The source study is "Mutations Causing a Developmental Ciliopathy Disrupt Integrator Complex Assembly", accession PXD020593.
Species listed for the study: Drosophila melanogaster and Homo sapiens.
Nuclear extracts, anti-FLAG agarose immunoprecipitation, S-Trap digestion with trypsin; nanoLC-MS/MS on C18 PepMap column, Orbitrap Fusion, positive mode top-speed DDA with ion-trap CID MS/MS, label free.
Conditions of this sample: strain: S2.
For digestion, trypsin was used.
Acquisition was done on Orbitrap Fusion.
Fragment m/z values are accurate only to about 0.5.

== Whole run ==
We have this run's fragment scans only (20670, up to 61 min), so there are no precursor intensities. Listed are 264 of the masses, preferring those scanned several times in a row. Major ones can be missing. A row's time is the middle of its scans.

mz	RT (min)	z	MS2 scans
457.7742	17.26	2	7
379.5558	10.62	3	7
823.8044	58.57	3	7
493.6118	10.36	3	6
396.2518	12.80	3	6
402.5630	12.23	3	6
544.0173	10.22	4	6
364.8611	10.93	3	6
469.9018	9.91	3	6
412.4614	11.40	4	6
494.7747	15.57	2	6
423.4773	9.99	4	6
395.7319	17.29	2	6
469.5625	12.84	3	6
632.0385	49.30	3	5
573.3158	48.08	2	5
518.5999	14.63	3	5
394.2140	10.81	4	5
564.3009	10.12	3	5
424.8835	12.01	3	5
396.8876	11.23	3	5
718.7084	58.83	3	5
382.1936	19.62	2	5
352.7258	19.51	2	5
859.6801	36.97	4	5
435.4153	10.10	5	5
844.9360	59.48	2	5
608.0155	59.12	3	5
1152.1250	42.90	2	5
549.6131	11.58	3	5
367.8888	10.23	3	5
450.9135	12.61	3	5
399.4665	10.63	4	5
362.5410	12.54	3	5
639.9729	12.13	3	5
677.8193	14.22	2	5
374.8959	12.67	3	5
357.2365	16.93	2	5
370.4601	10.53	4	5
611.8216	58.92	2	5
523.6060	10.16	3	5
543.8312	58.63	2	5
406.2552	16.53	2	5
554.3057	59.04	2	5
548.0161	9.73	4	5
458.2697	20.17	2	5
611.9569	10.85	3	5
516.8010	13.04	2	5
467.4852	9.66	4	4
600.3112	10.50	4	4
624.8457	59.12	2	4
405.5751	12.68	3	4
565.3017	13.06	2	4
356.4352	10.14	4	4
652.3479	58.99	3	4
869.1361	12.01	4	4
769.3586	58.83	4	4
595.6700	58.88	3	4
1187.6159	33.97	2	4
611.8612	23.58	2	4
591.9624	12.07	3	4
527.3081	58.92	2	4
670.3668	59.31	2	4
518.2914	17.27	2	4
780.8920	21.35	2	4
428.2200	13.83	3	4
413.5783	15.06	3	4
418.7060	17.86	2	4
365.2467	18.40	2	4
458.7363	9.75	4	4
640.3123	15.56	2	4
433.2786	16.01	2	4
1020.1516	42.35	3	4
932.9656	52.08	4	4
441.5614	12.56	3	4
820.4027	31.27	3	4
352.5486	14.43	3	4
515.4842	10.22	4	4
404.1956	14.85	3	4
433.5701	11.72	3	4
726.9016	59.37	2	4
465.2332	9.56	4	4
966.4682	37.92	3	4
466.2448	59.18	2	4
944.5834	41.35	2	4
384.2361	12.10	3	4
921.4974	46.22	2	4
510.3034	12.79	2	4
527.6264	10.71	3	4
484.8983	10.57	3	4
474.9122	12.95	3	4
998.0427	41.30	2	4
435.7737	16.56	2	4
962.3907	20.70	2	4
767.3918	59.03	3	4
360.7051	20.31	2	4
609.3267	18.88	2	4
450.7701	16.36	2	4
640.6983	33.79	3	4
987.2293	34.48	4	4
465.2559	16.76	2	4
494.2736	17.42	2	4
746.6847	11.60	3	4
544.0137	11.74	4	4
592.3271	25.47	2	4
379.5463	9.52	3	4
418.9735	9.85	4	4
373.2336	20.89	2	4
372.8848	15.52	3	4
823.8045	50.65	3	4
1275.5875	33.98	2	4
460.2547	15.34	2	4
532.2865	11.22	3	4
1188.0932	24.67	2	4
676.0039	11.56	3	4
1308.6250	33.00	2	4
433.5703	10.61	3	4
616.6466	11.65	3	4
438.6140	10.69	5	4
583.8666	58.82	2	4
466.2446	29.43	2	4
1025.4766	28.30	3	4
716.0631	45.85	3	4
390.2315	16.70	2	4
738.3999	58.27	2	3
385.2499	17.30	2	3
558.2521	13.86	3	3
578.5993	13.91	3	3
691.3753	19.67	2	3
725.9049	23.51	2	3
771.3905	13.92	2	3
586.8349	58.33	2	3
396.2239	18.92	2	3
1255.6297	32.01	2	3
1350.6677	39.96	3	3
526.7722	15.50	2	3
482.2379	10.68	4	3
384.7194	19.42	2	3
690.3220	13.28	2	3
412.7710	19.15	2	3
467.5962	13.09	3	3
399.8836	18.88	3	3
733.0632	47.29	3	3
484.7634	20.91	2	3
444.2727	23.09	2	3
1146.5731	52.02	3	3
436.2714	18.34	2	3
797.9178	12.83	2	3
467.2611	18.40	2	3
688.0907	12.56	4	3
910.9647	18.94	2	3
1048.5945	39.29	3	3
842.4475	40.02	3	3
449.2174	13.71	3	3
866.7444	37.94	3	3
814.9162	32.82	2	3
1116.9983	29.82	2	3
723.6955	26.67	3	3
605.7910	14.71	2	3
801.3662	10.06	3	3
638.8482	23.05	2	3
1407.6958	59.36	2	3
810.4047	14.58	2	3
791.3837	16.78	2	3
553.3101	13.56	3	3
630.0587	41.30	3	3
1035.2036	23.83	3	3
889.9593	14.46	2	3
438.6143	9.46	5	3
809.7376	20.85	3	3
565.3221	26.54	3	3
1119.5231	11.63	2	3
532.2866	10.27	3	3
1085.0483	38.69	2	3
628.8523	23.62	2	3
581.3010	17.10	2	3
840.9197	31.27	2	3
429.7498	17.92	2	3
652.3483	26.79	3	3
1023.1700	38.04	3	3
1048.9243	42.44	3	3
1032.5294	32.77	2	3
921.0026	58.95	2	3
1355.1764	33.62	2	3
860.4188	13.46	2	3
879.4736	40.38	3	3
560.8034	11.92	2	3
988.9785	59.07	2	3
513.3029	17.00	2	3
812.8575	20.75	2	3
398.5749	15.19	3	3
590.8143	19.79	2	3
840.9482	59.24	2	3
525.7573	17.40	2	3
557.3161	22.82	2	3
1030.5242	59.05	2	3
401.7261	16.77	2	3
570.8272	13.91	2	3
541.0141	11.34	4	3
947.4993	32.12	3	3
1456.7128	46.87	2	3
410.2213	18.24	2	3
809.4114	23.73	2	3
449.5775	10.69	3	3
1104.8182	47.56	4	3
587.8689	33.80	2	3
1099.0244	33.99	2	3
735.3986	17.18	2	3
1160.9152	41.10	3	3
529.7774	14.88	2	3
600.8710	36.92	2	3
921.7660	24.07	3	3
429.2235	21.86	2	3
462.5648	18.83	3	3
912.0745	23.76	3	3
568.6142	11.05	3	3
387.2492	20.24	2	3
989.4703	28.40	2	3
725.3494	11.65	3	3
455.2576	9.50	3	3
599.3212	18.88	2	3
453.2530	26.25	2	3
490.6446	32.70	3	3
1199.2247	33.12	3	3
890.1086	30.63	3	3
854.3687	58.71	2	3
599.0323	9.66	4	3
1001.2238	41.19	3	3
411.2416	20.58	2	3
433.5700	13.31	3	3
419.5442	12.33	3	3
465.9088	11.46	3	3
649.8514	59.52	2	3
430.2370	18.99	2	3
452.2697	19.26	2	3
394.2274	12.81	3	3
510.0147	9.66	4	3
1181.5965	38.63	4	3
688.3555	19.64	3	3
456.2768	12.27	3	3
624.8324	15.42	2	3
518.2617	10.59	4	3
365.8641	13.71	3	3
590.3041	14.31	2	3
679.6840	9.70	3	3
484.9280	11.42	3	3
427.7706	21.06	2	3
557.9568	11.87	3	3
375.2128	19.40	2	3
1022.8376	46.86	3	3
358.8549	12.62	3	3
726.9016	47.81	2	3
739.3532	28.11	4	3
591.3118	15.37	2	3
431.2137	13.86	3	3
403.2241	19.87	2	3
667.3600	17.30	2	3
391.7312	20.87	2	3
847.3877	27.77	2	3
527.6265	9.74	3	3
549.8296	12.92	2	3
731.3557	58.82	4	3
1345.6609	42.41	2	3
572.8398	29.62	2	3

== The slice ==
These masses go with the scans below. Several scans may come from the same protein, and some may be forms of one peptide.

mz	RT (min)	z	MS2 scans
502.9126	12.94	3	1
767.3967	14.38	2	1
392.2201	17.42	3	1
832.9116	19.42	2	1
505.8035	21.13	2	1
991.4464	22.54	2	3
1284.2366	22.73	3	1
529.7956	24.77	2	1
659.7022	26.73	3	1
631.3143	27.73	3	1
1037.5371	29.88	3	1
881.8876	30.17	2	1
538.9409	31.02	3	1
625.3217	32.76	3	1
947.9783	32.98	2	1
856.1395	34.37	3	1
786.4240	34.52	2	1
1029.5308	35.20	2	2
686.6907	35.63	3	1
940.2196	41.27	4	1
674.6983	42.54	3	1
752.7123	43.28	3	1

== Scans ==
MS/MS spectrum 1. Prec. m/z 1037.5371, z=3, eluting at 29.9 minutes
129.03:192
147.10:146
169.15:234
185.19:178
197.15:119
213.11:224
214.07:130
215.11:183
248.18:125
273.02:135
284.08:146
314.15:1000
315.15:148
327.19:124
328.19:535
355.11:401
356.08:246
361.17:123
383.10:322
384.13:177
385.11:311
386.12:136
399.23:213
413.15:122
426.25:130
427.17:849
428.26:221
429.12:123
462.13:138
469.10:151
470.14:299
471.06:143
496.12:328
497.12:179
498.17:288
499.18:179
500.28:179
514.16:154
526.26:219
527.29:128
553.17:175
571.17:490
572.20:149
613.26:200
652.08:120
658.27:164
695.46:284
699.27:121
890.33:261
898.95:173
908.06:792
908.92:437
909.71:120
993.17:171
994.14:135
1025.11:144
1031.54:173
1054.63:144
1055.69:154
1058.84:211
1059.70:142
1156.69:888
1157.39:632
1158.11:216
Leading candidate: VDVIVSGQPVMGLPAGTVPC(cam)NKPLC(cam)EMIK via the M+1 peak 90%
Labelled peaks:
129.03:192 = y1-H2O
147.10:146 = y1
169.15:234 = none
185.19:178 = none
197.15:119 = none
213.11:224 = none
214.07:130 = none
215.11:183 = b2
248.18:125 = none
273.02:135 = none
284.08:146 = none
314.15:1000 = b3
315.15:148 = none
327.19:124 = none
328.19:535 = none
355.11:401 = none
356.08:246 = none
361.17:123 = none
383.10:322 = none
384.13:177 = none
385.11:311 = none
386.12:136 = none
399.23:213 = a4
413.15:122 = none
426.25:130 = none
427.17:849 = b4
428.26:221 = b4 iso1
429.12:123 = none
462.13:138 = none
469.10:151 = none
470.14:299 = none
471.06:143 = none
496.12:328 = none
497.12:179 = none
498.17:288 = none
499.18:179 = none
500.28:179 = none
514.16:154 = none
526.26:219 = b5
527.29:128 = none
553.17:175 = none
571.17:490 = none
572.20:149 = none
613.26:200 = b6
652.08:120 = none
658.27:164 = none
695.46:284 = y11^2
699.27:121 = none
890.33:261 = y7
898.95:173 = none
908.06:792 = y16^2
908.92:437 = none
909.71:120 = none
993.17:171 = y18^2
994.14:135 = none
1025.11:144 = none
1031.54:173 = none
1054.63:144 = none
1055.69:154 = none
1058.84:211 = none
1059.70:142 = none
1156.69:888 = y21^2
1157.39:632 = none
1158.11:216 = none

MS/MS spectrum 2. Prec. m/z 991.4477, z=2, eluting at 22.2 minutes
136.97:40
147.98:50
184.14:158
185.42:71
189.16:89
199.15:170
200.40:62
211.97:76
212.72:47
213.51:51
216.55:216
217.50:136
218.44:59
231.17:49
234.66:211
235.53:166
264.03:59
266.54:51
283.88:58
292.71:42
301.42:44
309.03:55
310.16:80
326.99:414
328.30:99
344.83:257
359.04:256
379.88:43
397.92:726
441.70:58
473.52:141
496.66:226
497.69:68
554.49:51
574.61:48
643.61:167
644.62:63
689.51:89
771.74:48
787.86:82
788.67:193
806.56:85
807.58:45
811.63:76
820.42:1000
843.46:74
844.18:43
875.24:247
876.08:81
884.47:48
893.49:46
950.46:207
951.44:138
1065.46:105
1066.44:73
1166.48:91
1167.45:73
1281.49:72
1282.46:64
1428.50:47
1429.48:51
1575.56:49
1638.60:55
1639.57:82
Leading candidate: no confident match

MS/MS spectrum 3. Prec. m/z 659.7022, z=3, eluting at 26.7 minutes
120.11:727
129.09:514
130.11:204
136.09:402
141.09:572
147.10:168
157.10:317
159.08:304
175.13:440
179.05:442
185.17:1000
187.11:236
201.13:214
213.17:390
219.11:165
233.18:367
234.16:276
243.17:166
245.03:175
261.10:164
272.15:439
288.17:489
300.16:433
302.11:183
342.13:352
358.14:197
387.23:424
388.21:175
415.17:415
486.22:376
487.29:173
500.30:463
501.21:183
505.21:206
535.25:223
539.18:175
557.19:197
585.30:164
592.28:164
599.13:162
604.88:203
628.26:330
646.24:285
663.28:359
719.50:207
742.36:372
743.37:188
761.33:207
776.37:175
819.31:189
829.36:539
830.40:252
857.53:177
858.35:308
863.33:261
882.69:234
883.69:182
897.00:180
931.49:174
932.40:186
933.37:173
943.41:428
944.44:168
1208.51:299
Leading candidate: VLEDLKAPTFSLQTSLSK 99%
Labelled peaks:
120.11:727 = imm(F)
129.09:514 = y1-H2O
130.11:204 = none
136.09:402 = none
141.09:572 = none
147.10:168 = y1
157.10:317 = none
159.08:304 = none
175.13:440 = none
179.05:442 = none
185.17:1000 = a2
187.11:236 = none
201.13:214 = none
213.17:390 = b2
219.11:165 = none
233.18:367 = none
234.16:276 = none
243.17:166 = none
245.03:175 = none
261.10:164 = none
272.15:439 = none
288.17:489 = none
300.16:433 = none
302.11:183 = none
342.13:352 = b3
358.14:197 = none
387.23:424 = none
388.21:175 = none
415.17:415 = none
486.22:376 = none
487.29:173 = none
500.30:463 = none
501.21:183 = none
505.21:206 = none
535.25:223 = y5
539.18:175 = none
557.19:197 = none
585.30:164 = none
592.28:164 = b11-H2O^2
599.13:162 = none
604.88:203 = y11^2
628.26:330 = none
646.24:285 = y6-NH3
663.28:359 = y6
719.50:207 = none
742.36:372 = none
743.37:188 = none
761.33:207 = y14^2
776.37:175 = y7
819.31:189 = none
829.36:539 = none
830.40:252 = none
857.53:177 = none
858.35:308 = none
863.33:261 = y8
882.69:234 = none
883.69:182 = none
897.00:180 = none
931.49:174 = none
932.40:186 = none
933.37:173 = none
943.41:428 = none
944.44:168 = none
1208.51:299 = y11

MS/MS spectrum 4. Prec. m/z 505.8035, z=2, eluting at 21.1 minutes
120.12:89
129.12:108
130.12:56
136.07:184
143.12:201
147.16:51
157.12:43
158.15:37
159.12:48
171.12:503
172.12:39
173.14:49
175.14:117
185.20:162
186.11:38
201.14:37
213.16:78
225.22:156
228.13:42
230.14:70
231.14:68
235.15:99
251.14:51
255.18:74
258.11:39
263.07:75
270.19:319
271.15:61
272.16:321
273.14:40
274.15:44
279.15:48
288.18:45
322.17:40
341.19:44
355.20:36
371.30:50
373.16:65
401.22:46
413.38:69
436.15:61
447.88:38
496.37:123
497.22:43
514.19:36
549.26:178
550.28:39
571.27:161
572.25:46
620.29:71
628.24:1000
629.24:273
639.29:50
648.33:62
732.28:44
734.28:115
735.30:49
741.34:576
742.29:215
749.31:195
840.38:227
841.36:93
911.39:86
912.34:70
Leading candidate: VAVLGGLEPR 99%
Labelled peaks:
120.12:89 = none
129.12:108 = none
130.12:56 = none
136.07:184 = none
143.12:201 = a2
147.16:51 = none
157.12:43 = y1-H2O
158.15:37 = none
159.12:48 = none
171.12:503 = b2
172.12:39 = none
173.14:49 = none
175.14:117 = y1
185.20:162 = none
186.11:38 = none
201.14:37 = none
213.16:78 = none
225.22:156 = none
228.13:42 = none
230.14:70 = none
231.14:68 = none
235.15:99 = none
251.14:51 = none
255.18:74 = y2-NH3
258.11:39 = none
263.07:75 = none
270.19:319 = b3
271.15:61 = none
272.16:321 = y2
273.14:40 = none
274.15:44 = none
279.15:48 = none
288.18:45 = none
322.17:40 = none
341.19:44 = none
355.20:36 = a4
371.30:50 = none
373.16:65 = none
401.22:46 = y3
413.38:69 = none
436.15:61 = none
447.88:38 = none
496.37:123 = none
497.22:43 = none
514.19:36 = y4
549.26:178 = none
550.28:39 = none
571.27:161 = y5
572.25:46 = y5 iso1
620.29:71 = none
628.24:1000 = y6
629.24:273 = y6 iso1
639.29:50 = none
648.33:62 = none
732.28:44 = none
734.28:115 = none
735.30:49 = none
741.34:576 = y7
742.29:215 = y7 iso1
749.31:195 = none
840.38:227 = y8
841.36:93 = y8 iso1
911.39:86 = y9
912.34:70 = none

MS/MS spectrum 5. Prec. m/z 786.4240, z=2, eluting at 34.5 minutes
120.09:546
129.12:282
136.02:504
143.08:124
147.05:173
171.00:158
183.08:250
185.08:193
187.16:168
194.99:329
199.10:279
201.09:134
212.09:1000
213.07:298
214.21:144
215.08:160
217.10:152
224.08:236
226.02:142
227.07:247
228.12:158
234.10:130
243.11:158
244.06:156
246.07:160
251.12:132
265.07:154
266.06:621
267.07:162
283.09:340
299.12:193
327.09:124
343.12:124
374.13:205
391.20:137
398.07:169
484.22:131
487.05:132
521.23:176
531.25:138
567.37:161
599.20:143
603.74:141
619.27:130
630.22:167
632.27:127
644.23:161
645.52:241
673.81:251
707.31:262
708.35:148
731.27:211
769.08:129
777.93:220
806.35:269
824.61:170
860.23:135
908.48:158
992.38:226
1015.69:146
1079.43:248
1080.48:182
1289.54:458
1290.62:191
Leading candidate: NPAPLSWVWFGAVK 99%
Labelled peaks:
120.09:546 = imm(F)
129.12:282 = none
136.02:504 = none
143.08:124 = none
147.05:173 = y1
171.00:158 = none
183.08:250 = none
185.08:193 = none
187.16:168 = none
194.99:329 = b2-NH3
199.10:279 = none
201.09:134 = none
212.09:1000 = b2
213.07:298 = none
214.21:144 = none
215.08:160 = none
217.10:152 = none
224.08:236 = none
226.02:142 = none
227.07:247 = none
228.12:158 = none
234.10:130 = none
243.11:158 = none
244.06:156 = none
246.07:160 = y2
251.12:132 = none
265.07:154 = b3-H2O
266.06:621 = b3-NH3
267.07:162 = none
283.09:340 = b3
299.12:193 = y3-H2O
327.09:124 = none
343.12:124 = none
374.13:205 = y4
391.20:137 = none
398.07:169 = none
484.22:131 = none
487.05:132 = none
521.23:176 = y5
531.25:138 = none
567.37:161 = none
599.20:143 = none
603.74:141 = none
619.27:130 = none
630.22:167 = none
632.27:127 = none
644.23:161 = none
645.52:241 = y11^2
673.81:251 = none
707.31:262 = y6
708.35:148 = y6 iso1
731.27:211 = none
769.08:129 = none
777.93:220 = none
806.35:269 = y7
824.61:170 = none
860.23:135 = none
908.48:158 = none
992.38:226 = y8
1015.69:146 = none
1079.43:248 = y9
1080.48:182 = y9 iso1
1289.54:458 = y11
1290.62:191 = y11 iso1

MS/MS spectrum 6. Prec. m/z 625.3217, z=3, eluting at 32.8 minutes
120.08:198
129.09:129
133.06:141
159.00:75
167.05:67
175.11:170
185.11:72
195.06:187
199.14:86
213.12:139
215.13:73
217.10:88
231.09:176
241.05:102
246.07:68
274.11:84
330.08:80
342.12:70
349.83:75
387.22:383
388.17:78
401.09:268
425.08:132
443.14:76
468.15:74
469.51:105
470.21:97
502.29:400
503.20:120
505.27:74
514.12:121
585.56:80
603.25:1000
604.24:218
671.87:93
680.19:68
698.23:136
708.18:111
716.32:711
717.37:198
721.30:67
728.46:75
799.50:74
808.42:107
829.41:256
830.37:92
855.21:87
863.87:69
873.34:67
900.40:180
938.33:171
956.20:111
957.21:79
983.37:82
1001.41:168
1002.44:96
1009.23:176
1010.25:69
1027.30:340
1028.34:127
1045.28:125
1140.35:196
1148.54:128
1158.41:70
Leading candidate: EEC(cam)IGHFTALLTDLVR 99%
Labelled peaks:
120.08:198 = imm(F)
129.09:129 = none
133.06:141 = none
159.00:75 = none
167.05:67 = none
175.11:170 = y1
185.11:72 = none
195.06:187 = none
199.14:86 = none
213.12:139 = none
215.13:73 = none
217.10:88 = none
231.09:176 = a2
241.05:102 = b2-H2O
246.07:68 = none
274.11:84 = y2
330.08:80 = none
342.12:70 = none
349.83:75 = none
387.22:383 = y3
388.17:78 = y3 iso1
401.09:268 = b3-H2O
425.08:132 = none
443.14:76 = none
468.15:74 = none
469.51:105 = none
470.21:97 = none
502.29:400 = y4
503.20:120 = y4 iso1
505.27:74 = none
514.12:121 = b4-H2O or b9-H2O^2
585.56:80 = none
603.25:1000 = y5
604.24:218 = y5 iso1
671.87:93 = y12^2
680.19:68 = none
698.23:136 = a6 or y6-H2O
708.18:111 = b6-H2O
716.32:711 = y6
717.37:198 = y6 iso1
721.30:67 = none
728.46:75 = y13^2
799.50:74 = y14-H2O^2
808.42:107 = y14^2
829.41:256 = y7
830.37:92 = y7 iso1
855.21:87 = b7-H2O
863.87:69 = y15-H2O^2
873.34:67 = b7
900.40:180 = y8
938.33:171 = none
956.20:111 = none
957.21:79 = none
983.37:82 = none
1001.41:168 = y9
1002.44:96 = y9 iso1
1009.23:176 = none
1010.25:69 = none
1027.30:340 = b9-H2O
1028.34:127 = b9-H2O iso1
1045.28:125 = b9
1140.35:196 = none
1148.54:128 = y10
1158.41:70 = b10

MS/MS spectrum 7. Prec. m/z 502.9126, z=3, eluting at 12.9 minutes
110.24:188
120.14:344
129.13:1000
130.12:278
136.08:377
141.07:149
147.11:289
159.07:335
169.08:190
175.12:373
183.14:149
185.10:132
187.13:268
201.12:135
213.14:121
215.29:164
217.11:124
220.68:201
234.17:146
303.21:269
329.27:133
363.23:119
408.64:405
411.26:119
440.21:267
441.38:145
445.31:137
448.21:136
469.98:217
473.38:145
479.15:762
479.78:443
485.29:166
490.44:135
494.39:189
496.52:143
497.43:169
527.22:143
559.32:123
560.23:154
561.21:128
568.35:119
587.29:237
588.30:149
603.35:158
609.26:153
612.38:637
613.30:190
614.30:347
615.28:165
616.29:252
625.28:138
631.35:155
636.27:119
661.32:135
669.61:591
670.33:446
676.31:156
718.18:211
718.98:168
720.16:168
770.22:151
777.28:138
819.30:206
Leading candidate: APDGRPYYFHAGR 99%
Labelled peaks:
110.24:188 = none
120.14:344 = imm(F)
129.13:1000 = none
130.12:278 = none
136.08:377 = imm(Y)
141.07:149 = a2
147.11:289 = none
159.07:335 = none
169.08:190 = b2
175.12:373 = y1
183.14:149 = none
185.10:132 = none
187.13:268 = none
201.12:135 = none
213.14:121 = none
215.29:164 = none
217.11:124 = none
220.68:201 = none
234.17:146 = none
303.21:269 = y3
329.27:133 = none
363.23:119 = none
408.64:405 = y10^3
411.26:119 = none
440.21:267 = y4
441.38:145 = none
445.31:137 = none
448.21:136 = none
469.98:217 = none
473.38:145 = none
479.15:762 = b5-H2O or y12^3
479.78:443 = none
485.29:166 = none
490.44:135 = none
494.39:189 = none
496.52:143 = none
497.43:169 = none
527.22:143 = none
559.32:123 = none
560.23:154 = none
561.21:128 = none
568.35:119 = none
587.29:237 = y5
588.30:149 = none
603.35:158 = none
609.26:153 = none
612.38:637 = y10^2
613.30:190 = none
614.30:347 = none
615.28:165 = none
616.29:252 = none
625.28:138 = none
631.35:155 = none
636.27:119 = none
661.32:135 = none
669.61:591 = y11^2
670.33:446 = none
676.31:156 = none
718.18:211 = none
718.98:168 = none
720.16:168 = none
770.22:151 = none
777.28:138 = none
819.30:206 = none

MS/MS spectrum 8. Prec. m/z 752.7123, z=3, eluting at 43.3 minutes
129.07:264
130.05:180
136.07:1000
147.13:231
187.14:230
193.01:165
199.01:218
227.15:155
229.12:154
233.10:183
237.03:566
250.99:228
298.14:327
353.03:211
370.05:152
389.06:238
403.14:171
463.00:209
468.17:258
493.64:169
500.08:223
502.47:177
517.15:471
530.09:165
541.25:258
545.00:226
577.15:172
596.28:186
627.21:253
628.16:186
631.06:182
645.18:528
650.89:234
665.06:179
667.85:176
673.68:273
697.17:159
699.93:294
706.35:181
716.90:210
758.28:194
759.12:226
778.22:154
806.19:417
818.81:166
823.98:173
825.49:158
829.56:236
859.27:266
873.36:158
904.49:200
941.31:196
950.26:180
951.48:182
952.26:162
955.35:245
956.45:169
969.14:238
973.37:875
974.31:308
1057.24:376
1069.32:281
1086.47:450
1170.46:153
Leading candidate: YDNMADLYAIINTIQQLEK 99%
Labelled peaks:
129.07:264 = none
130.05:180 = none
136.07:1000 = imm(Y)
147.13:231 = none
187.14:230 = none
193.01:165 = none
199.01:218 = none
227.15:155 = none
229.12:154 = none
233.10:183 = none
237.03:566 = none
250.99:228 = a2
298.14:327 = b5^2
353.03:211 = none
370.05:152 = none
389.06:238 = y3
403.14:171 = none
463.00:209 = none
468.17:258 = none
493.64:169 = none
500.08:223 = y4-NH3
502.47:177 = none
517.15:471 = y4
530.09:165 = none
541.25:258 = none
545.00:226 = none
577.15:172 = none
596.28:186 = none
627.21:253 = none
628.16:186 = none
631.06:182 = none
645.18:528 = y5
650.89:234 = none
665.06:179 = none
667.85:176 = none
673.68:273 = none
697.17:159 = none
699.93:294 = none
706.35:181 = none
716.90:210 = none
758.28:194 = y6
759.12:226 = none
778.22:154 = none
806.19:417 = b14^2
818.81:166 = none
823.98:173 = none
825.49:158 = none
829.56:236 = none
859.27:266 = y7
873.36:158 = none
904.49:200 = none
941.31:196 = none
950.26:180 = none
951.48:182 = none
952.26:162 = none
955.35:245 = y8-H2O
956.45:169 = y8-H2O iso1
969.14:238 = none
973.37:875 = y8
974.31:308 = y8 iso1
1057.24:376 = b9
1069.32:281 = none
1086.47:450 = y9
1170.46:153 = b10

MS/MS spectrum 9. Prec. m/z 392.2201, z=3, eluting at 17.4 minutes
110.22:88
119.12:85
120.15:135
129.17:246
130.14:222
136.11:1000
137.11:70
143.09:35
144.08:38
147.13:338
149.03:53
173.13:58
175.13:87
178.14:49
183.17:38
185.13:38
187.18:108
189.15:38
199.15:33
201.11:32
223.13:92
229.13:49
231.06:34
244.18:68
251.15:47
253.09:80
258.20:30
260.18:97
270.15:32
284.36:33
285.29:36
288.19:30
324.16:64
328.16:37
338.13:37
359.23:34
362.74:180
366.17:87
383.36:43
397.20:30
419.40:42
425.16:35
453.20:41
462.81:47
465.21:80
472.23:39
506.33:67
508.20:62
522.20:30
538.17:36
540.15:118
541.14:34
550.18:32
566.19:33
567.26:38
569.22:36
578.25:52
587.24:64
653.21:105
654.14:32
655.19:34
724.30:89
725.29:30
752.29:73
Leading candidate: YSSLHDIVIK 99%
Labelled peaks:
110.22:88 = imm(H)
119.12:85 = none
120.15:135 = none
129.17:246 = y1-H2O
130.14:222 = none
136.11:1000 = imm(Y)
137.11:70 = none
143.09:35 = none
144.08:38 = none
147.13:338 = y1
149.03:53 = none
173.13:58 = none
175.13:87 = none
178.14:49 = none
183.17:38 = none
185.13:38 = none
187.18:108 = none
189.15:38 = none
199.15:33 = none
201.11:32 = none
223.13:92 = a2
229.13:49 = none
231.06:34 = none
244.18:68 = none
251.15:47 = b2
253.09:80 = none
258.20:30 = none
260.18:97 = y2
270.15:32 = none
284.36:33 = none
285.29:36 = none
288.19:30 = none
324.16:64 = none
328.16:37 = none
338.13:37 = b3
359.23:34 = y3
362.74:180 = y6^2
366.17:87 = none
383.36:43 = none
397.20:30 = none
419.40:42 = none
425.16:35 = none
453.20:41 = none
462.81:47 = y8^2
465.21:80 = none
472.23:39 = y4
506.33:67 = none
508.20:62 = none
522.20:30 = none
538.17:36 = none
540.15:118 = none
541.14:34 = none
550.18:32 = none
566.19:33 = none
567.26:38 = none
569.22:36 = none
578.25:52 = none
587.24:64 = y5
653.21:105 = none
654.14:32 = none
655.19:34 = none
724.30:89 = y6
725.29:30 = y6 iso1
752.29:73 = none

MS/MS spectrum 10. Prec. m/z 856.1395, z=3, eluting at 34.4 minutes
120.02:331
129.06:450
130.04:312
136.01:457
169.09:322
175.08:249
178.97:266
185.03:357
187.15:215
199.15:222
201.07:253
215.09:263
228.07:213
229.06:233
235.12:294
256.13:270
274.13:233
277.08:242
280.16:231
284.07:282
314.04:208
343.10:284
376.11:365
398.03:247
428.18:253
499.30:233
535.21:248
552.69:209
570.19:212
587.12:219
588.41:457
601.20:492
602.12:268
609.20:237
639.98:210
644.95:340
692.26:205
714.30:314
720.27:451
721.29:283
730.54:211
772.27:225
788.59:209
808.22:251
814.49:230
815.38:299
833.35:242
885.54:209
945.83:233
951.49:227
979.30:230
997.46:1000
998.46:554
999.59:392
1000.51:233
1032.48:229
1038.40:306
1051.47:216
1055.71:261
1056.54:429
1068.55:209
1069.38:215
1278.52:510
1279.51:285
Leading candidate: APSSLLGSPLDHLPLAPSVLPMPTR 99%
Labelled peaks:
120.02:331 = none
129.06:450 = none
130.04:312 = none
136.01:457 = none
169.09:322 = b2
175.08:249 = y1
178.97:266 = none
185.03:357 = none
187.15:215 = y3^2
199.15:222 = none
201.07:253 = none
215.09:263 = none
228.07:213 = a3
229.06:233 = none
235.12:294 = none
256.13:270 = b3
274.13:233 = none
277.08:242 = none
280.16:231 = none
284.07:282 = none
314.04:208 = none
343.10:284 = b4
376.11:365 = none
398.03:247 = none
428.18:253 = a5
499.30:233 = y9^2
535.21:248 = none
552.69:209 = none
570.19:212 = none
587.12:219 = none
588.41:457 = b12^2
601.20:492 = y5
602.12:268 = none
609.20:237 = none
639.98:210 = y12^2
644.95:340 = b13^2
692.26:205 = none
714.30:314 = y6
720.27:451 = none
721.29:283 = none
730.54:211 = none
772.27:225 = none
788.59:209 = none
808.22:251 = none
814.49:230 = none
815.38:299 = none
833.35:242 = none
885.54:209 = none
945.83:233 = none
951.49:227 = none
979.30:230 = none
997.46:1000 = y9
998.46:554 = y9 iso1
999.59:392 = none
1000.51:233 = none
1032.48:229 = b21^2
1038.40:306 = b11
1051.47:216 = y10-NH3
1055.71:261 = none
1056.54:429 = y20^2
1068.55:209 = y10
1069.38:215 = none
1278.52:510 = y12
1279.51:285 = y12 iso1

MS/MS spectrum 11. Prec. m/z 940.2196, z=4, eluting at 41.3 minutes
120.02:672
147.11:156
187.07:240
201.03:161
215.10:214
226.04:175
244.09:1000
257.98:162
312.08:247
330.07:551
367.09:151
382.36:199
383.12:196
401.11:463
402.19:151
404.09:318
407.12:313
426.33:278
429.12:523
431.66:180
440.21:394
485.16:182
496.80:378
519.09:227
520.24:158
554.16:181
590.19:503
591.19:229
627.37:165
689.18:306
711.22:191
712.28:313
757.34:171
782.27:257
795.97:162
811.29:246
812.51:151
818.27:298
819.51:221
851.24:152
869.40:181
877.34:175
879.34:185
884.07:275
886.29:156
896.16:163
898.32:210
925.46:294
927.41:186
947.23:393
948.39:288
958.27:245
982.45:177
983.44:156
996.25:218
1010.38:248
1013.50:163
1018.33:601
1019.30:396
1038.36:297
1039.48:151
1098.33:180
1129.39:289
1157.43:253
Leading candidate: ITDVPADVGGLFVTELNLNQNQISSLAEEVADC(cam)PK via the M+1 peak 30%; ITDVPADVGGLFVTELN(deam)LNQNQISSLAEEVADC(cam)PK 15%; ITDVPADVGGLFVTELNLNQN(deam)QISSLAEEVADC(cam)PK 15%; ITDVPADVGGLFVTELNLN(deam)QNQISSLAEEVADC(cam)PK 15%
Labelled peaks (top candidate):
120.02:672 = imm(F)
147.11:156 = y1
187.07:240 = a2
201.03:161 = none
215.10:214 = b2
226.04:175 = y2-H2O
244.09:1000 = y2
257.98:162 = none
312.08:247 = b3-H2O
330.07:551 = b3
367.09:151 = none
382.36:199 = none
383.12:196 = none
401.11:463 = none
402.19:151 = none
404.09:318 = y3
407.12:313 = none
426.33:278 = none
429.12:523 = b4
431.66:180 = none
440.21:394 = none
485.16:182 = none
496.80:378 = none
519.09:227 = y4
520.24:158 = none
554.16:181 = none
590.19:503 = y5
591.19:229 = y5 iso1
627.37:165 = none
689.18:306 = y6
711.22:191 = none
712.28:313 = b7
757.34:171 = none
782.27:257 = none
795.97:162 = none
811.29:246 = b8
812.51:151 = none
818.27:298 = y7
819.51:221 = none
851.24:152 = none
869.40:181 = none
877.34:175 = none
879.34:185 = none
884.07:275 = none
886.29:156 = none
896.16:163 = none
898.32:210 = none
925.46:294 = b10
927.41:186 = none
947.23:393 = y8
948.39:288 = y8 iso1
958.27:245 = none
982.45:177 = none
983.44:156 = none
996.25:218 = none
1010.38:248 = none
1013.50:163 = none
1018.33:601 = y9
1019.30:396 = y9 iso1
1038.36:297 = b11
1039.48:151 = b11 iso1
1098.33:180 = none
1129.39:289 = none
1157.43:253 = none

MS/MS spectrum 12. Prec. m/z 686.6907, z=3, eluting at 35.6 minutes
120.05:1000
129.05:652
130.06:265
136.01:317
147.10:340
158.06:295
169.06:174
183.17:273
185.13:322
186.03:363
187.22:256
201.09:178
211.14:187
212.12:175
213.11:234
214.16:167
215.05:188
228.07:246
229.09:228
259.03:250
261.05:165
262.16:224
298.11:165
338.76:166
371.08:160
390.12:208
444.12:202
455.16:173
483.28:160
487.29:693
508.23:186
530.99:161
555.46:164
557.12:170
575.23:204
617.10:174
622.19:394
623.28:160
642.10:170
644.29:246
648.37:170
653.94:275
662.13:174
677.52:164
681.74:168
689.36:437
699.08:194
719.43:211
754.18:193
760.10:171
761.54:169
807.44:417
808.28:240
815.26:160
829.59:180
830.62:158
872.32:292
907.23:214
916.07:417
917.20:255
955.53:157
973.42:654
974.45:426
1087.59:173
Leading candidate: NAEEMSPIVNPDILQFIK 99%
Labelled peaks:
120.05:1000 = imm(F)
129.05:652 = y1-H2O
130.06:265 = none
136.01:317 = none
147.10:340 = y1
158.06:295 = a2 or b3^2
169.06:174 = b2-NH3
183.17:273 = none
185.13:322 = none
186.03:363 = b2
187.22:256 = none
201.09:178 = none
211.14:187 = none
212.12:175 = none
213.11:234 = none
214.16:167 = none
215.05:188 = none
228.07:246 = none
229.09:228 = none
259.03:250 = none
261.05:165 = none
262.16:224 = none
298.11:165 = b3-NH3
338.76:166 = none
371.08:160 = none
390.12:208 = y3-NH3
444.12:202 = b4
455.16:173 = none
483.28:160 = none
487.29:693 = y8^2
508.23:186 = none
530.99:161 = none
555.46:164 = none
557.12:170 = b5-H2O
575.23:204 = b5
617.10:174 = none
622.19:394 = none
623.28:160 = none
642.10:170 = none
644.29:246 = b6-H2O
648.37:170 = y5
653.94:275 = none
662.13:174 = b6
677.52:164 = none
681.74:168 = none
689.36:437 = none
699.08:194 = y12^2
719.43:211 = none
754.18:193 = none
760.10:171 = none
761.54:169 = y6
807.44:417 = none
808.28:240 = none
815.26:160 = none
829.59:180 = none
830.62:158 = none
872.32:292 = b8
907.23:214 = none
916.07:417 = none
917.20:255 = none
955.53:157 = y8-H2O
973.42:654 = y8
974.45:426 = y8 iso1
1087.59:173 = y9

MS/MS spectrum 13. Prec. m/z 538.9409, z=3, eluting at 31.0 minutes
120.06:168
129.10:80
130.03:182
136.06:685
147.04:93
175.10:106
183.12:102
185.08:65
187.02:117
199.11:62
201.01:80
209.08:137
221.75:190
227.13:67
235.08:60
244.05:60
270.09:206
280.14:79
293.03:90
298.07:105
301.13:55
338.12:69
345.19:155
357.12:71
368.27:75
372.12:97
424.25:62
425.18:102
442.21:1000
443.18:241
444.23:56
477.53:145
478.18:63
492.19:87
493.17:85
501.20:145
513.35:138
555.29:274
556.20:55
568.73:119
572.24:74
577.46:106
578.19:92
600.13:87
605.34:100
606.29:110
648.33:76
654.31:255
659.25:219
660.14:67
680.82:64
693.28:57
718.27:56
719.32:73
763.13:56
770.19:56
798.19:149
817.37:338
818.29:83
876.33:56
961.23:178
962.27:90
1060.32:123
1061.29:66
Leading candidate: (pyro)-QWYEAHYVLPLGR 99%
Labelled peaks:
120.06:168 = none
129.10:80 = none
130.03:182 = none
136.06:685 = imm(Y)
147.04:93 = none
175.10:106 = y1
183.12:102 = none
185.08:65 = none
187.02:117 = none
199.11:62 = none
201.01:80 = none
209.08:137 = none
221.75:190 = y4^2
227.13:67 = none
235.08:60 = none
244.05:60 = none
270.09:206 = a2
280.14:79 = none
293.03:90 = none
298.07:105 = b2
301.13:55 = none
338.12:69 = none
345.19:155 = y3
357.12:71 = none
368.27:75 = none
372.12:97 = none
424.25:62 = y4-H2O
425.18:102 = y4-NH3
442.21:1000 = y4
443.18:241 = y4 iso1
444.23:56 = none
477.53:145 = none
478.18:63 = y8^2
492.19:87 = none
493.17:85 = none
501.20:145 = none
513.35:138 = y9^2
555.29:274 = y5
556.20:55 = y5 iso1
568.73:119 = y10-H2O^2
572.24:74 = none
577.46:106 = none
578.19:92 = y10^2 or b9-H2O^2
600.13:87 = none
605.34:100 = none
606.29:110 = none
648.33:76 = none
654.31:255 = y6
659.25:219 = y11^2
660.14:67 = none
680.82:64 = none
693.28:57 = none
718.27:56 = none
719.32:73 = none
763.13:56 = none
770.19:56 = none
798.19:149 = b6
817.37:338 = y7
818.29:83 = y7 iso1
876.33:56 = none
961.23:178 = b7
962.27:90 = b7 iso1
1060.32:123 = b8
1061.29:66 = b8 iso1

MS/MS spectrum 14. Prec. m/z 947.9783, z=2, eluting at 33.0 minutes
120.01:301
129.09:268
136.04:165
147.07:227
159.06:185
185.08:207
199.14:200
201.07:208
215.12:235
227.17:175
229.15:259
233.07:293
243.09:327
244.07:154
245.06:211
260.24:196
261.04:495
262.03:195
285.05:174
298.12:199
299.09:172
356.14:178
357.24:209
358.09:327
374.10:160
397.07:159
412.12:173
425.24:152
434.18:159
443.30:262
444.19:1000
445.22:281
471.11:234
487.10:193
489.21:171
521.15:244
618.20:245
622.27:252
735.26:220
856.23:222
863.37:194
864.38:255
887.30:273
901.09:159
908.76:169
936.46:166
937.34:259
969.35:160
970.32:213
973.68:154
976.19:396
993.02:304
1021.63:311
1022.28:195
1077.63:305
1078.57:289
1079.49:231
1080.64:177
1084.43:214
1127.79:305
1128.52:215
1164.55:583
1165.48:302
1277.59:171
Leading candidate: EMLDEISTLQLTSTWK 99%
Labelled peaks:
120.01:301 = none
129.09:268 = y1-H2O
136.04:165 = none
147.07:227 = y1
159.06:185 = imm(W)
185.08:207 = none
199.14:200 = none
201.07:208 = none
215.12:235 = none
227.17:175 = none
229.15:259 = none
233.07:293 = a2
243.09:327 = b2-H2O
244.07:154 = none
245.06:211 = none
260.24:196 = none
261.04:495 = b2
262.03:195 = none
285.05:174 = none
298.12:199 = none
299.09:172 = none
356.14:178 = b3-H2O
357.24:209 = none
358.09:327 = none
374.10:160 = b3
397.07:159 = none
412.12:173 = none
425.24:152 = none
434.18:159 = y3
443.30:262 = none
444.19:1000 = none
445.22:281 = none
471.11:234 = b4-H2O
487.10:193 = none
489.21:171 = b4
521.15:244 = y4
618.20:245 = b5
622.27:252 = y5
735.26:220 = y6
856.23:222 = none
863.37:194 = y7
864.38:255 = none
887.30:273 = none
901.09:159 = none
908.76:169 = none
936.46:166 = none
937.34:259 = none
969.35:160 = none
970.32:213 = none
973.68:154 = none
976.19:396 = none
993.02:304 = none
1021.63:311 = none
1022.28:195 = none
1077.63:305 = y9
1078.57:289 = none
1079.49:231 = none
1080.64:177 = none
1084.43:214 = none
1127.79:305 = none
1128.52:215 = none
1164.55:583 = y10
1165.48:302 = y10 iso1
1277.59:171 = y11

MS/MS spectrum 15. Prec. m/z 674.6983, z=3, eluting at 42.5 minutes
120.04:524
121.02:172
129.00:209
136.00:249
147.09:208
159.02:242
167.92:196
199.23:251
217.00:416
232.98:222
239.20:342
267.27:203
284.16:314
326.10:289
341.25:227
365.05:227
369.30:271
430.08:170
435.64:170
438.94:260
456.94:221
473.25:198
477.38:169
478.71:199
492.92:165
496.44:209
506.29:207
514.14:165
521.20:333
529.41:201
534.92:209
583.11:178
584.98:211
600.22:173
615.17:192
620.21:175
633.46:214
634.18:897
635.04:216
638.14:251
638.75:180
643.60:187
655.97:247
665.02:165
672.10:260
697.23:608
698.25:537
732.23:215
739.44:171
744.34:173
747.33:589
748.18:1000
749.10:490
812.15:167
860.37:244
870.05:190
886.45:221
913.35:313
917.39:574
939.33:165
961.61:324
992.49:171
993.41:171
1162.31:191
Leading candidate: MPLDYQPFLGLILTC(cam)LK 99%
Labelled peaks:
120.04:524 = imm(F)
121.02:172 = none
129.00:209 = y1-H2O
136.00:249 = imm(Y)
147.09:208 = y1
159.02:242 = none
167.92:196 = none
199.23:251 = none
217.00:416 = none
232.98:222 = none
239.20:342 = none
267.27:203 = none
284.16:314 = none
326.10:289 = none
341.25:227 = none
365.05:227 = none
369.30:271 = none
430.08:170 = none
435.64:170 = none
438.94:260 = none
456.94:221 = b4
473.25:198 = none
477.38:169 = none
478.71:199 = none
492.92:165 = none
496.44:209 = none
506.29:207 = none
514.14:165 = none
521.20:333 = y4
529.41:201 = none
534.92:209 = none
583.11:178 = none
584.98:211 = none
600.22:173 = none
615.17:192 = none
620.21:175 = b5
633.46:214 = none
634.18:897 = y5
635.04:216 = y5 iso1
638.14:251 = b11^2 or y11^2
638.75:180 = none
643.60:187 = none
655.97:247 = none
665.02:165 = none
672.10:260 = none
697.23:608 = none
698.25:537 = none
732.23:215 = none
739.44:171 = none
744.34:173 = none
747.33:589 = y6
748.18:1000 = b6
749.10:490 = b6 iso1
812.15:167 = none
860.37:244 = y7
870.05:190 = none
886.45:221 = none
913.35:313 = none
917.39:574 = y8
939.33:165 = none
961.61:324 = none
992.49:171 = none
993.41:171 = none
1162.31:191 = b10

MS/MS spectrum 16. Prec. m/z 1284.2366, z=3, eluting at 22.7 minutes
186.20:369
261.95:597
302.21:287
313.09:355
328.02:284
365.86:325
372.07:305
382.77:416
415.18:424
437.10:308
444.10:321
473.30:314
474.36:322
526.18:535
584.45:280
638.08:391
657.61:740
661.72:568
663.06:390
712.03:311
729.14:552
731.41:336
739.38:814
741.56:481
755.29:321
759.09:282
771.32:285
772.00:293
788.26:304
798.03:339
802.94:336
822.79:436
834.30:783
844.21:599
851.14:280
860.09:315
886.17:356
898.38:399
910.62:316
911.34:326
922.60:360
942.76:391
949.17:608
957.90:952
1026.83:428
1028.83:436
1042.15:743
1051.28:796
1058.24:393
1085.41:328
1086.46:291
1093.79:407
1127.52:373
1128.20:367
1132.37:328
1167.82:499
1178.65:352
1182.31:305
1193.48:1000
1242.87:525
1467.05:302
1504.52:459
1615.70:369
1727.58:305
Leading candidate: no confident match

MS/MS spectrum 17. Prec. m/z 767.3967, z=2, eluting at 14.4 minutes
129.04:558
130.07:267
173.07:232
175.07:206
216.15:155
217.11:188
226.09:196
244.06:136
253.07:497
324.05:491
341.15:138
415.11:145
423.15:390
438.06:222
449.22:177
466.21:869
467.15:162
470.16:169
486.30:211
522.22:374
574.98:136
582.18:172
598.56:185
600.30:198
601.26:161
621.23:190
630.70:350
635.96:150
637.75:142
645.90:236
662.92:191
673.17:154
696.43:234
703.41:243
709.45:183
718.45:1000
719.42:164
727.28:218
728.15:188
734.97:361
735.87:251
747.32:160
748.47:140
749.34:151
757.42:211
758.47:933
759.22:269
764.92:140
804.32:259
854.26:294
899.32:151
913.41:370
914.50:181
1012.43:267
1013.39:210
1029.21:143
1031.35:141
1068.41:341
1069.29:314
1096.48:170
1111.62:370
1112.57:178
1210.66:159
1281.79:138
Leading candidate: (ac)-SNGGGAGGLGAARPPPR 99%
Labelled peaks:
129.04:558 = none
130.07:267 = none
173.07:232 = none
175.07:206 = y1
216.15:155 = a2
217.11:188 = none
226.09:196 = b2-H2O
244.06:136 = b2
253.07:497 = none
324.05:491 = none
341.15:138 = b4-NH3
415.11:145 = b5
423.15:390 = none
438.06:222 = none
449.22:177 = y4-NH3
466.21:869 = y4
467.15:162 = y4 iso1
470.16:169 = none
486.30:211 = b6
522.22:374 = none
574.98:136 = none
582.18:172 = b8-H2O
598.56:185 = none
600.30:198 = b8
601.26:161 = none
621.23:190 = none
630.70:350 = none
635.96:150 = none
637.75:142 = none
645.90:236 = y15^2
662.92:191 = none
673.17:154 = none
696.43:234 = none
703.41:243 = none
709.45:183 = none
718.45:1000 = none
719.42:164 = none
727.28:218 = none
728.15:188 = none
734.97:361 = none
735.87:251 = none
747.32:160 = y7-NH3
748.47:140 = none
749.34:151 = none
757.42:211 = none
758.47:933 = p-H2O^2
759.22:269 = none
764.92:140 = none
804.32:259 = y8-NH3
854.26:294 = none
899.32:151 = none
913.41:370 = none
914.50:181 = none
1012.43:267 = none
1013.39:210 = none
1029.21:143 = none
1031.35:141 = none
1068.41:341 = b13
1069.29:314 = none
1096.48:170 = none
1111.62:370 = none
1112.57:178 = none
1210.66:159 = none
1281.79:138 = none

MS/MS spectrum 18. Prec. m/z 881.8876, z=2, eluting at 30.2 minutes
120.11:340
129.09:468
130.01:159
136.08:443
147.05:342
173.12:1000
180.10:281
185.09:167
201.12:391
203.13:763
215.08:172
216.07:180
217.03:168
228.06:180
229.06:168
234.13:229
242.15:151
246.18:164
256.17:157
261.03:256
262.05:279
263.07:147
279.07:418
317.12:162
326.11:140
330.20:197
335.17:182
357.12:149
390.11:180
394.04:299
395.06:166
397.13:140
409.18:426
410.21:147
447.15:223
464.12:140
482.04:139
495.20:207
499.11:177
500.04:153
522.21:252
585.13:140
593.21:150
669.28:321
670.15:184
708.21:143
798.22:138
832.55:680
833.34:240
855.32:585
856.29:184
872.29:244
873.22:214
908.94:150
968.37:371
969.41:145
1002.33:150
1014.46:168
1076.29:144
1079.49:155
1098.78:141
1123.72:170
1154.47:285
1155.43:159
Leading candidate: M(ox)MDTNGELGEFLFDK 55%; MM(ox)DTNGELGEFLFDK 40%
Labelled peaks (top candidate):
120.11:340 = none
129.09:468 = y1-H2O
130.01:159 = none
136.08:443 = none
147.05:342 = y1
173.12:1000 = none
180.10:281 = none
185.09:167 = none
201.12:391 = none
203.13:763 = none
215.08:172 = none
216.07:180 = none
217.03:168 = none
228.06:180 = none
229.06:168 = none
234.13:229 = none
242.15:151 = none
246.18:164 = none
256.17:157 = none
261.03:256 = b2-H2O
262.05:279 = y2
263.07:147 = none
279.07:418 = b2
317.12:162 = none
326.11:140 = none
330.20:197 = none
335.17:182 = none
357.12:149 = none
390.11:180 = none
394.04:299 = b3
395.06:166 = none
397.13:140 = none
409.18:426 = y3
410.21:147 = y3 iso1
447.15:223 = none
464.12:140 = none
482.04:139 = none
495.20:207 = b4
499.11:177 = none
500.04:153 = none
522.21:252 = y4
585.13:140 = none
593.21:150 = none
669.28:321 = y5
670.15:184 = y5 iso1
708.21:143 = none
798.22:138 = y6
832.55:680 = none
833.34:240 = none
855.32:585 = y7
856.29:184 = y7 iso1
872.29:244 = none
873.22:214 = none
908.94:150 = none
968.37:371 = y8
969.41:145 = y8 iso1
1002.33:150 = none
1014.46:168 = none
1076.29:144 = b10-H2O
1079.49:155 = y9-H2O
1098.78:141 = none
1123.72:170 = none
1154.47:285 = y10
1155.43:159 = y10 iso1

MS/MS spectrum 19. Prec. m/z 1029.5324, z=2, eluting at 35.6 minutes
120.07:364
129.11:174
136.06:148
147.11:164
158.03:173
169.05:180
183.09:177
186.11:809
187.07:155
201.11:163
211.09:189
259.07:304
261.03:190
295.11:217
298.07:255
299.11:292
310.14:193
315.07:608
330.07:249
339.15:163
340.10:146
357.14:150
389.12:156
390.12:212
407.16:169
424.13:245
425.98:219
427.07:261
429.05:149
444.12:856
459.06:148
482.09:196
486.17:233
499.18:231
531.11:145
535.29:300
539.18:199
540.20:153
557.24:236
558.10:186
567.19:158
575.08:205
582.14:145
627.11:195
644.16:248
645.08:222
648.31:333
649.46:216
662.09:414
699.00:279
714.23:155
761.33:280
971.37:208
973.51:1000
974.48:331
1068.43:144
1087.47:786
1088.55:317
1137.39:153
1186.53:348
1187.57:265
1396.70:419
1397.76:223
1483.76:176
The same neutral mass as scan 12, at another charge and at about the same time. The peaks in common include that scan's b5, b6, y1, y5, y6, y8, y9 and y12^2.
Leading candidate: NAEEMSPIVNPDILQFIK 99%
Labelled peaks:
120.07:364 = imm(F)
129.11:174 = y1-H2O
136.06:148 = none
147.11:164 = y1
158.03:173 = a2
169.05:180 = b2-NH3
183.09:177 = none
186.11:809 = b2
187.07:155 = none
201.11:163 = none
211.09:189 = none
259.07:304 = none
261.03:190 = none
295.11:217 = none
298.07:255 = b3-NH3
299.11:292 = none
310.14:193 = none
315.07:608 = b3
330.07:249 = none
339.15:163 = none
340.10:146 = none
357.14:150 = none
389.12:156 = y3-H2O
390.12:212 = y3-NH3
407.16:169 = y3
424.13:245 = none
425.98:219 = b4-H2O
427.07:261 = b4-NH3
429.05:149 = none
444.12:856 = b4
459.06:148 = none
482.09:196 = none
486.17:233 = none
499.18:231 = none
531.11:145 = none
535.29:300 = y4
539.18:199 = none
540.20:153 = none
557.24:236 = b5-H2O
558.10:186 = none
567.19:158 = none
575.08:205 = b5
582.14:145 = none
627.11:195 = none
644.16:248 = b6-H2O
645.08:222 = none
648.31:333 = y5
649.46:216 = none
662.09:414 = b6
699.00:279 = y12^2
714.23:155 = none
761.33:280 = y6
971.37:208 = b9
973.51:1000 = y8
974.48:331 = y8 iso1
1068.43:144 = b10-NH3
1087.47:786 = y9
1088.55:317 = y9 iso1
1137.39:153 = none
1186.53:348 = y10
1187.57:265 = y10 iso1
1396.70:419 = y12
1397.76:223 = y12 iso1
1483.76:176 = y13

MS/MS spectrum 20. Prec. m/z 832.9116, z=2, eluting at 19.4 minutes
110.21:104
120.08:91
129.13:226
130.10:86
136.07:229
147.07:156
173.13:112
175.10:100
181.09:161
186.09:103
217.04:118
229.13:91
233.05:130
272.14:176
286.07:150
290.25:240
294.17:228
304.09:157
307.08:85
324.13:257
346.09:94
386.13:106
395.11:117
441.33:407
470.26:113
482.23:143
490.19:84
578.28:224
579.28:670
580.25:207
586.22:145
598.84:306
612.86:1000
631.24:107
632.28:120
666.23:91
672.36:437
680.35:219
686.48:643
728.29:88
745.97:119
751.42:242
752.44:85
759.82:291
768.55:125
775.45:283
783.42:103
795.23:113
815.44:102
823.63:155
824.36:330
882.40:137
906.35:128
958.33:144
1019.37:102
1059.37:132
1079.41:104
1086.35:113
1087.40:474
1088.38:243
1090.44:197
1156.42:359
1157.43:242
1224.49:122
Leading candidate: DTVNRPGFAEHFFK 99%
Labelled peaks:
110.21:104 = imm(H)
120.08:91 = imm(F)
129.13:226 = y1-H2O
130.10:86 = none
136.07:229 = none
147.07:156 = y1
173.13:112 = none
175.10:100 = none
181.09:161 = none
186.09:103 = none
217.04:118 = b2
229.13:91 = none
233.05:130 = none
272.14:176 = none
286.07:150 = none
290.25:240 = none
294.17:228 = y2
304.09:157 = none
307.08:85 = none
324.13:257 = none
346.09:94 = none
386.13:106 = none
395.11:117 = none
441.33:407 = y3
470.26:113 = none
482.23:143 = none
490.19:84 = none
578.28:224 = y4
579.28:670 = none
580.25:207 = none
586.22:145 = b5
598.84:306 = none
612.86:1000 = b11^2
631.24:107 = none
632.28:120 = none
666.23:91 = b6-NH3
672.36:437 = none
680.35:219 = none
686.48:643 = b12^2
728.29:88 = none
745.97:119 = none
751.42:242 = none
752.44:85 = none
759.82:291 = none
768.55:125 = none
775.45:283 = y13^2
783.42:103 = none
795.23:113 = none
815.44:102 = none
823.63:155 = none
824.36:330 = p-H2O^2
882.40:137 = none
906.35:128 = none
958.33:144 = b9
1019.37:102 = none
1059.37:132 = none
1079.41:104 = y9
1086.35:113 = none
1087.40:474 = b10
1088.38:243 = b10 iso1
1090.44:197 = none
1156.42:359 = none
1157.43:242 = none
1224.49:122 = b11

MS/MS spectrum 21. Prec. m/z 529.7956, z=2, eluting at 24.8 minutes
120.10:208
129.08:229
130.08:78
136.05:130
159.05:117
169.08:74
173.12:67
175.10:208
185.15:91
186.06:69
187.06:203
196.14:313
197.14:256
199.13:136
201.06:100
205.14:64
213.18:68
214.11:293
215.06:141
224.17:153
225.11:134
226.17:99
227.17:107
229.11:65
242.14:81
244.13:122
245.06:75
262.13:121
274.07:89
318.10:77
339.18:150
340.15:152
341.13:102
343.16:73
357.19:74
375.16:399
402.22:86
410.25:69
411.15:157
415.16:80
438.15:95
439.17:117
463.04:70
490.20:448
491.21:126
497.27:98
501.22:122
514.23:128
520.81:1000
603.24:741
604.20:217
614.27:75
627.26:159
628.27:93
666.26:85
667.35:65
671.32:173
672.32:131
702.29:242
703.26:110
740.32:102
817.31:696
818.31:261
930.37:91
Leading candidate: QLDVLDLSR 99%
Labelled peaks:
120.10:208 = none
129.08:229 = none
130.08:78 = none
136.05:130 = none
159.05:117 = none
169.08:74 = none
173.12:67 = none
175.10:208 = y1
185.15:91 = none
186.06:69 = none
187.06:203 = none
196.14:313 = none
197.14:256 = none
199.13:136 = none
201.06:100 = none
205.14:64 = none
213.18:68 = none
214.11:293 = a2
215.06:141 = none
224.17:153 = none
225.11:134 = none
226.17:99 = none
227.17:107 = none
229.11:65 = none
242.14:81 = b2
244.13:122 = none
245.06:75 = none
262.13:121 = y2
274.07:89 = none
318.10:77 = none
339.18:150 = b3-H2O
340.15:152 = b3-NH3
341.13:102 = none
343.16:73 = none
357.19:74 = none
375.16:399 = y3
402.22:86 = none
410.25:69 = none
411.15:157 = none
415.16:80 = none
438.15:95 = b4-H2O
439.17:117 = b4-NH3
463.04:70 = none
490.20:448 = y4
491.21:126 = y4 iso1
497.27:98 = none
501.22:122 = none
514.23:128 = none
520.81:1000 = p-H2O^2
603.24:741 = y5
604.20:217 = y5 iso1
614.27:75 = none
627.26:159 = none
628.27:93 = none
666.26:85 = b6-H2O
667.35:65 = none
671.32:173 = none
672.32:131 = none
702.29:242 = y6
703.26:110 = y6 iso1
740.32:102 = none
817.31:696 = y7
818.31:261 = y7 iso1
930.37:91 = y8

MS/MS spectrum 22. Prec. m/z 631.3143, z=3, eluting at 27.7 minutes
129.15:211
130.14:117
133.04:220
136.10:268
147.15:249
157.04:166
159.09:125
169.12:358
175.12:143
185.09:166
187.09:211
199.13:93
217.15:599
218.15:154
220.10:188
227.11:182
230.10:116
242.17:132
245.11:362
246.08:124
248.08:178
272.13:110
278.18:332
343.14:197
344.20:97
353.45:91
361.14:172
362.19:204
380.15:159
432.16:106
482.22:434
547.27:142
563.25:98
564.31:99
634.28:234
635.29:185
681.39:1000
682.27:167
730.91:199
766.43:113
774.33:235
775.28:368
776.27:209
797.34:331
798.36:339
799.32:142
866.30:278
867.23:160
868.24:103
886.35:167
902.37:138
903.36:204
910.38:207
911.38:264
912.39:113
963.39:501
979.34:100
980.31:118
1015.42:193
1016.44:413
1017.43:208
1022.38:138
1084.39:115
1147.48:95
Leading candidate: C(cam)SLAVPEITKDWVDMK 99%
Labelled peaks:
129.15:211 = y1-H2O
130.14:117 = none
133.04:220 = a1
136.10:268 = none
147.15:249 = y1
157.04:166 = none
159.09:125 = imm(W)
169.12:358 = none
175.12:143 = none
185.09:166 = none
187.09:211 = none
199.13:93 = none
217.15:599 = none
218.15:154 = none
220.10:188 = a2
227.11:182 = none
230.10:116 = b2-H2O
242.17:132 = none
245.11:362 = none
246.08:124 = none
248.08:178 = b2
272.13:110 = none
278.18:332 = y2
343.14:197 = b3-H2O
344.20:97 = none
353.45:91 = none
361.14:172 = b3
362.19:204 = none
380.15:159 = none
432.16:106 = b4
482.22:434 = none
547.27:142 = none
563.25:98 = none
564.31:99 = none
634.28:234 = none
635.29:185 = none
681.39:1000 = y11^2
682.27:167 = none
730.91:199 = y12^2
766.43:113 = y13^2
774.33:235 = none
775.28:368 = none
776.27:209 = none
797.34:331 = none
798.36:339 = none
799.32:142 = none
866.30:278 = none
867.23:160 = none
868.24:103 = none
886.35:167 = none
902.37:138 = none
903.36:204 = y7-H2O
910.38:207 = none
911.38:264 = none
912.39:113 = none
963.39:501 = none
979.34:100 = none
980.31:118 = none
1015.42:193 = none
1016.44:413 = none
1017.43:208 = none
1022.38:138 = y8
1084.39:115 = none
1147.48:95 = none

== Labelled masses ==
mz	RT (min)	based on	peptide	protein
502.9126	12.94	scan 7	APDGRPYYFHAGR	Uncharacterized protein, isoform C (A0A0B4KFB8)
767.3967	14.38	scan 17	(ac)-SNGGGAGGLGAARPPPR	SC35-RB
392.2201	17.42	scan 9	YSSLHDIVIK	REG
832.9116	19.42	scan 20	DTVNRPGFAEHFFK	Fer1HCH
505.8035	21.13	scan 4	VAVLGGLEPR	Cdc16
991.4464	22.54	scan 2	unknown	-
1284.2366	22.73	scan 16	unknown	-
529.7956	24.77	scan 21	QLDVLDLSR	GM01152p (Q9W3T9)
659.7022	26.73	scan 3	VLEDLKAPTFSLQTSLSK	Cdc16
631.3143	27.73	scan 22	C(cam)SLAVPEITKDWVDMK	Fer1HCH
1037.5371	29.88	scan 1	VDVIVSGQPVMGLPAGTVPC(cam)NKPLC(cam)EMIK via the M+1 peak	REG
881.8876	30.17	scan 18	M(ox)MDTNGELGEFLFDK (site uncertain)	Fer1HCH
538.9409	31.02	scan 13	(pyro)-QWYEAHYVLPLGR	RpS8
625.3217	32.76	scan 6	EEC(cam)IGHFTALLTDLVR	Uncharacterized protein, isoform C (A0A0B4KFB8)
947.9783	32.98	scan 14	EMLDEISTLQLTSTWK	Uncharacterized protein, isoform C (A0A0B4KFB8)
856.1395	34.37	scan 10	APSSLLGSPLDHLPLAPSVLPMPTR	kto
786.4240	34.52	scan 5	NPAPLSWVWFGAVK	kto
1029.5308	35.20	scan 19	NAEEMSPIVNPDILQFIK	Cdc16
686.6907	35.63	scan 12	NAEEMSPIVNPDILQFIK	Cdc16
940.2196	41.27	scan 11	ITDVPADVGGLFVTELNLNQNQISSLAEEVADC(cam)PK via the M+1 peak (only a guess)	GM01152p (Q9W3T9), if the peptide is right
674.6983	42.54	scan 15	MPLDYQPFLGLILTC(cam)LK	kto
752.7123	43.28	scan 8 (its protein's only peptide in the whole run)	YDNMADLYAIINTIQQLEK	Vps28 (rests on one peptide)

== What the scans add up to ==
- Scans 1 and 9: 2 peptides of LD45860p (REG, Q9V3P3). These scans cover residues 83-111 and 219-228 of its 245 residues.
- Scans 3, 4, 12 and 19: 3 peptides of Cell division cycle 16 (Cdc16, Q9VCN6). These scans cover residues 45-54, 243-260 and 298-315 of its 718 residues.
- Scans 5, 10 and 15: 3 peptides of Mediator of RNA polymerase II transcription subunit 12 (kto, Q9VW47). These scans cover residues 480-504, 1623-1639 and 1831-1844 of its 2531 residues.
- Scans 6, 7 and 14: 3 peptides of Uncharacterized protein, isoform C (CG31367, A0A0B4KFB8). These scans cover residues 302-314, 925-940 and 991-1006 of its 1123 residues.
- Scans 18, 20 and 22: 3 peptides of Ferritin heavy chain (Fer1HCH, Q7KRU8). These scans cover residues 23-38, 69-82 and 189-203 of its 205 residues.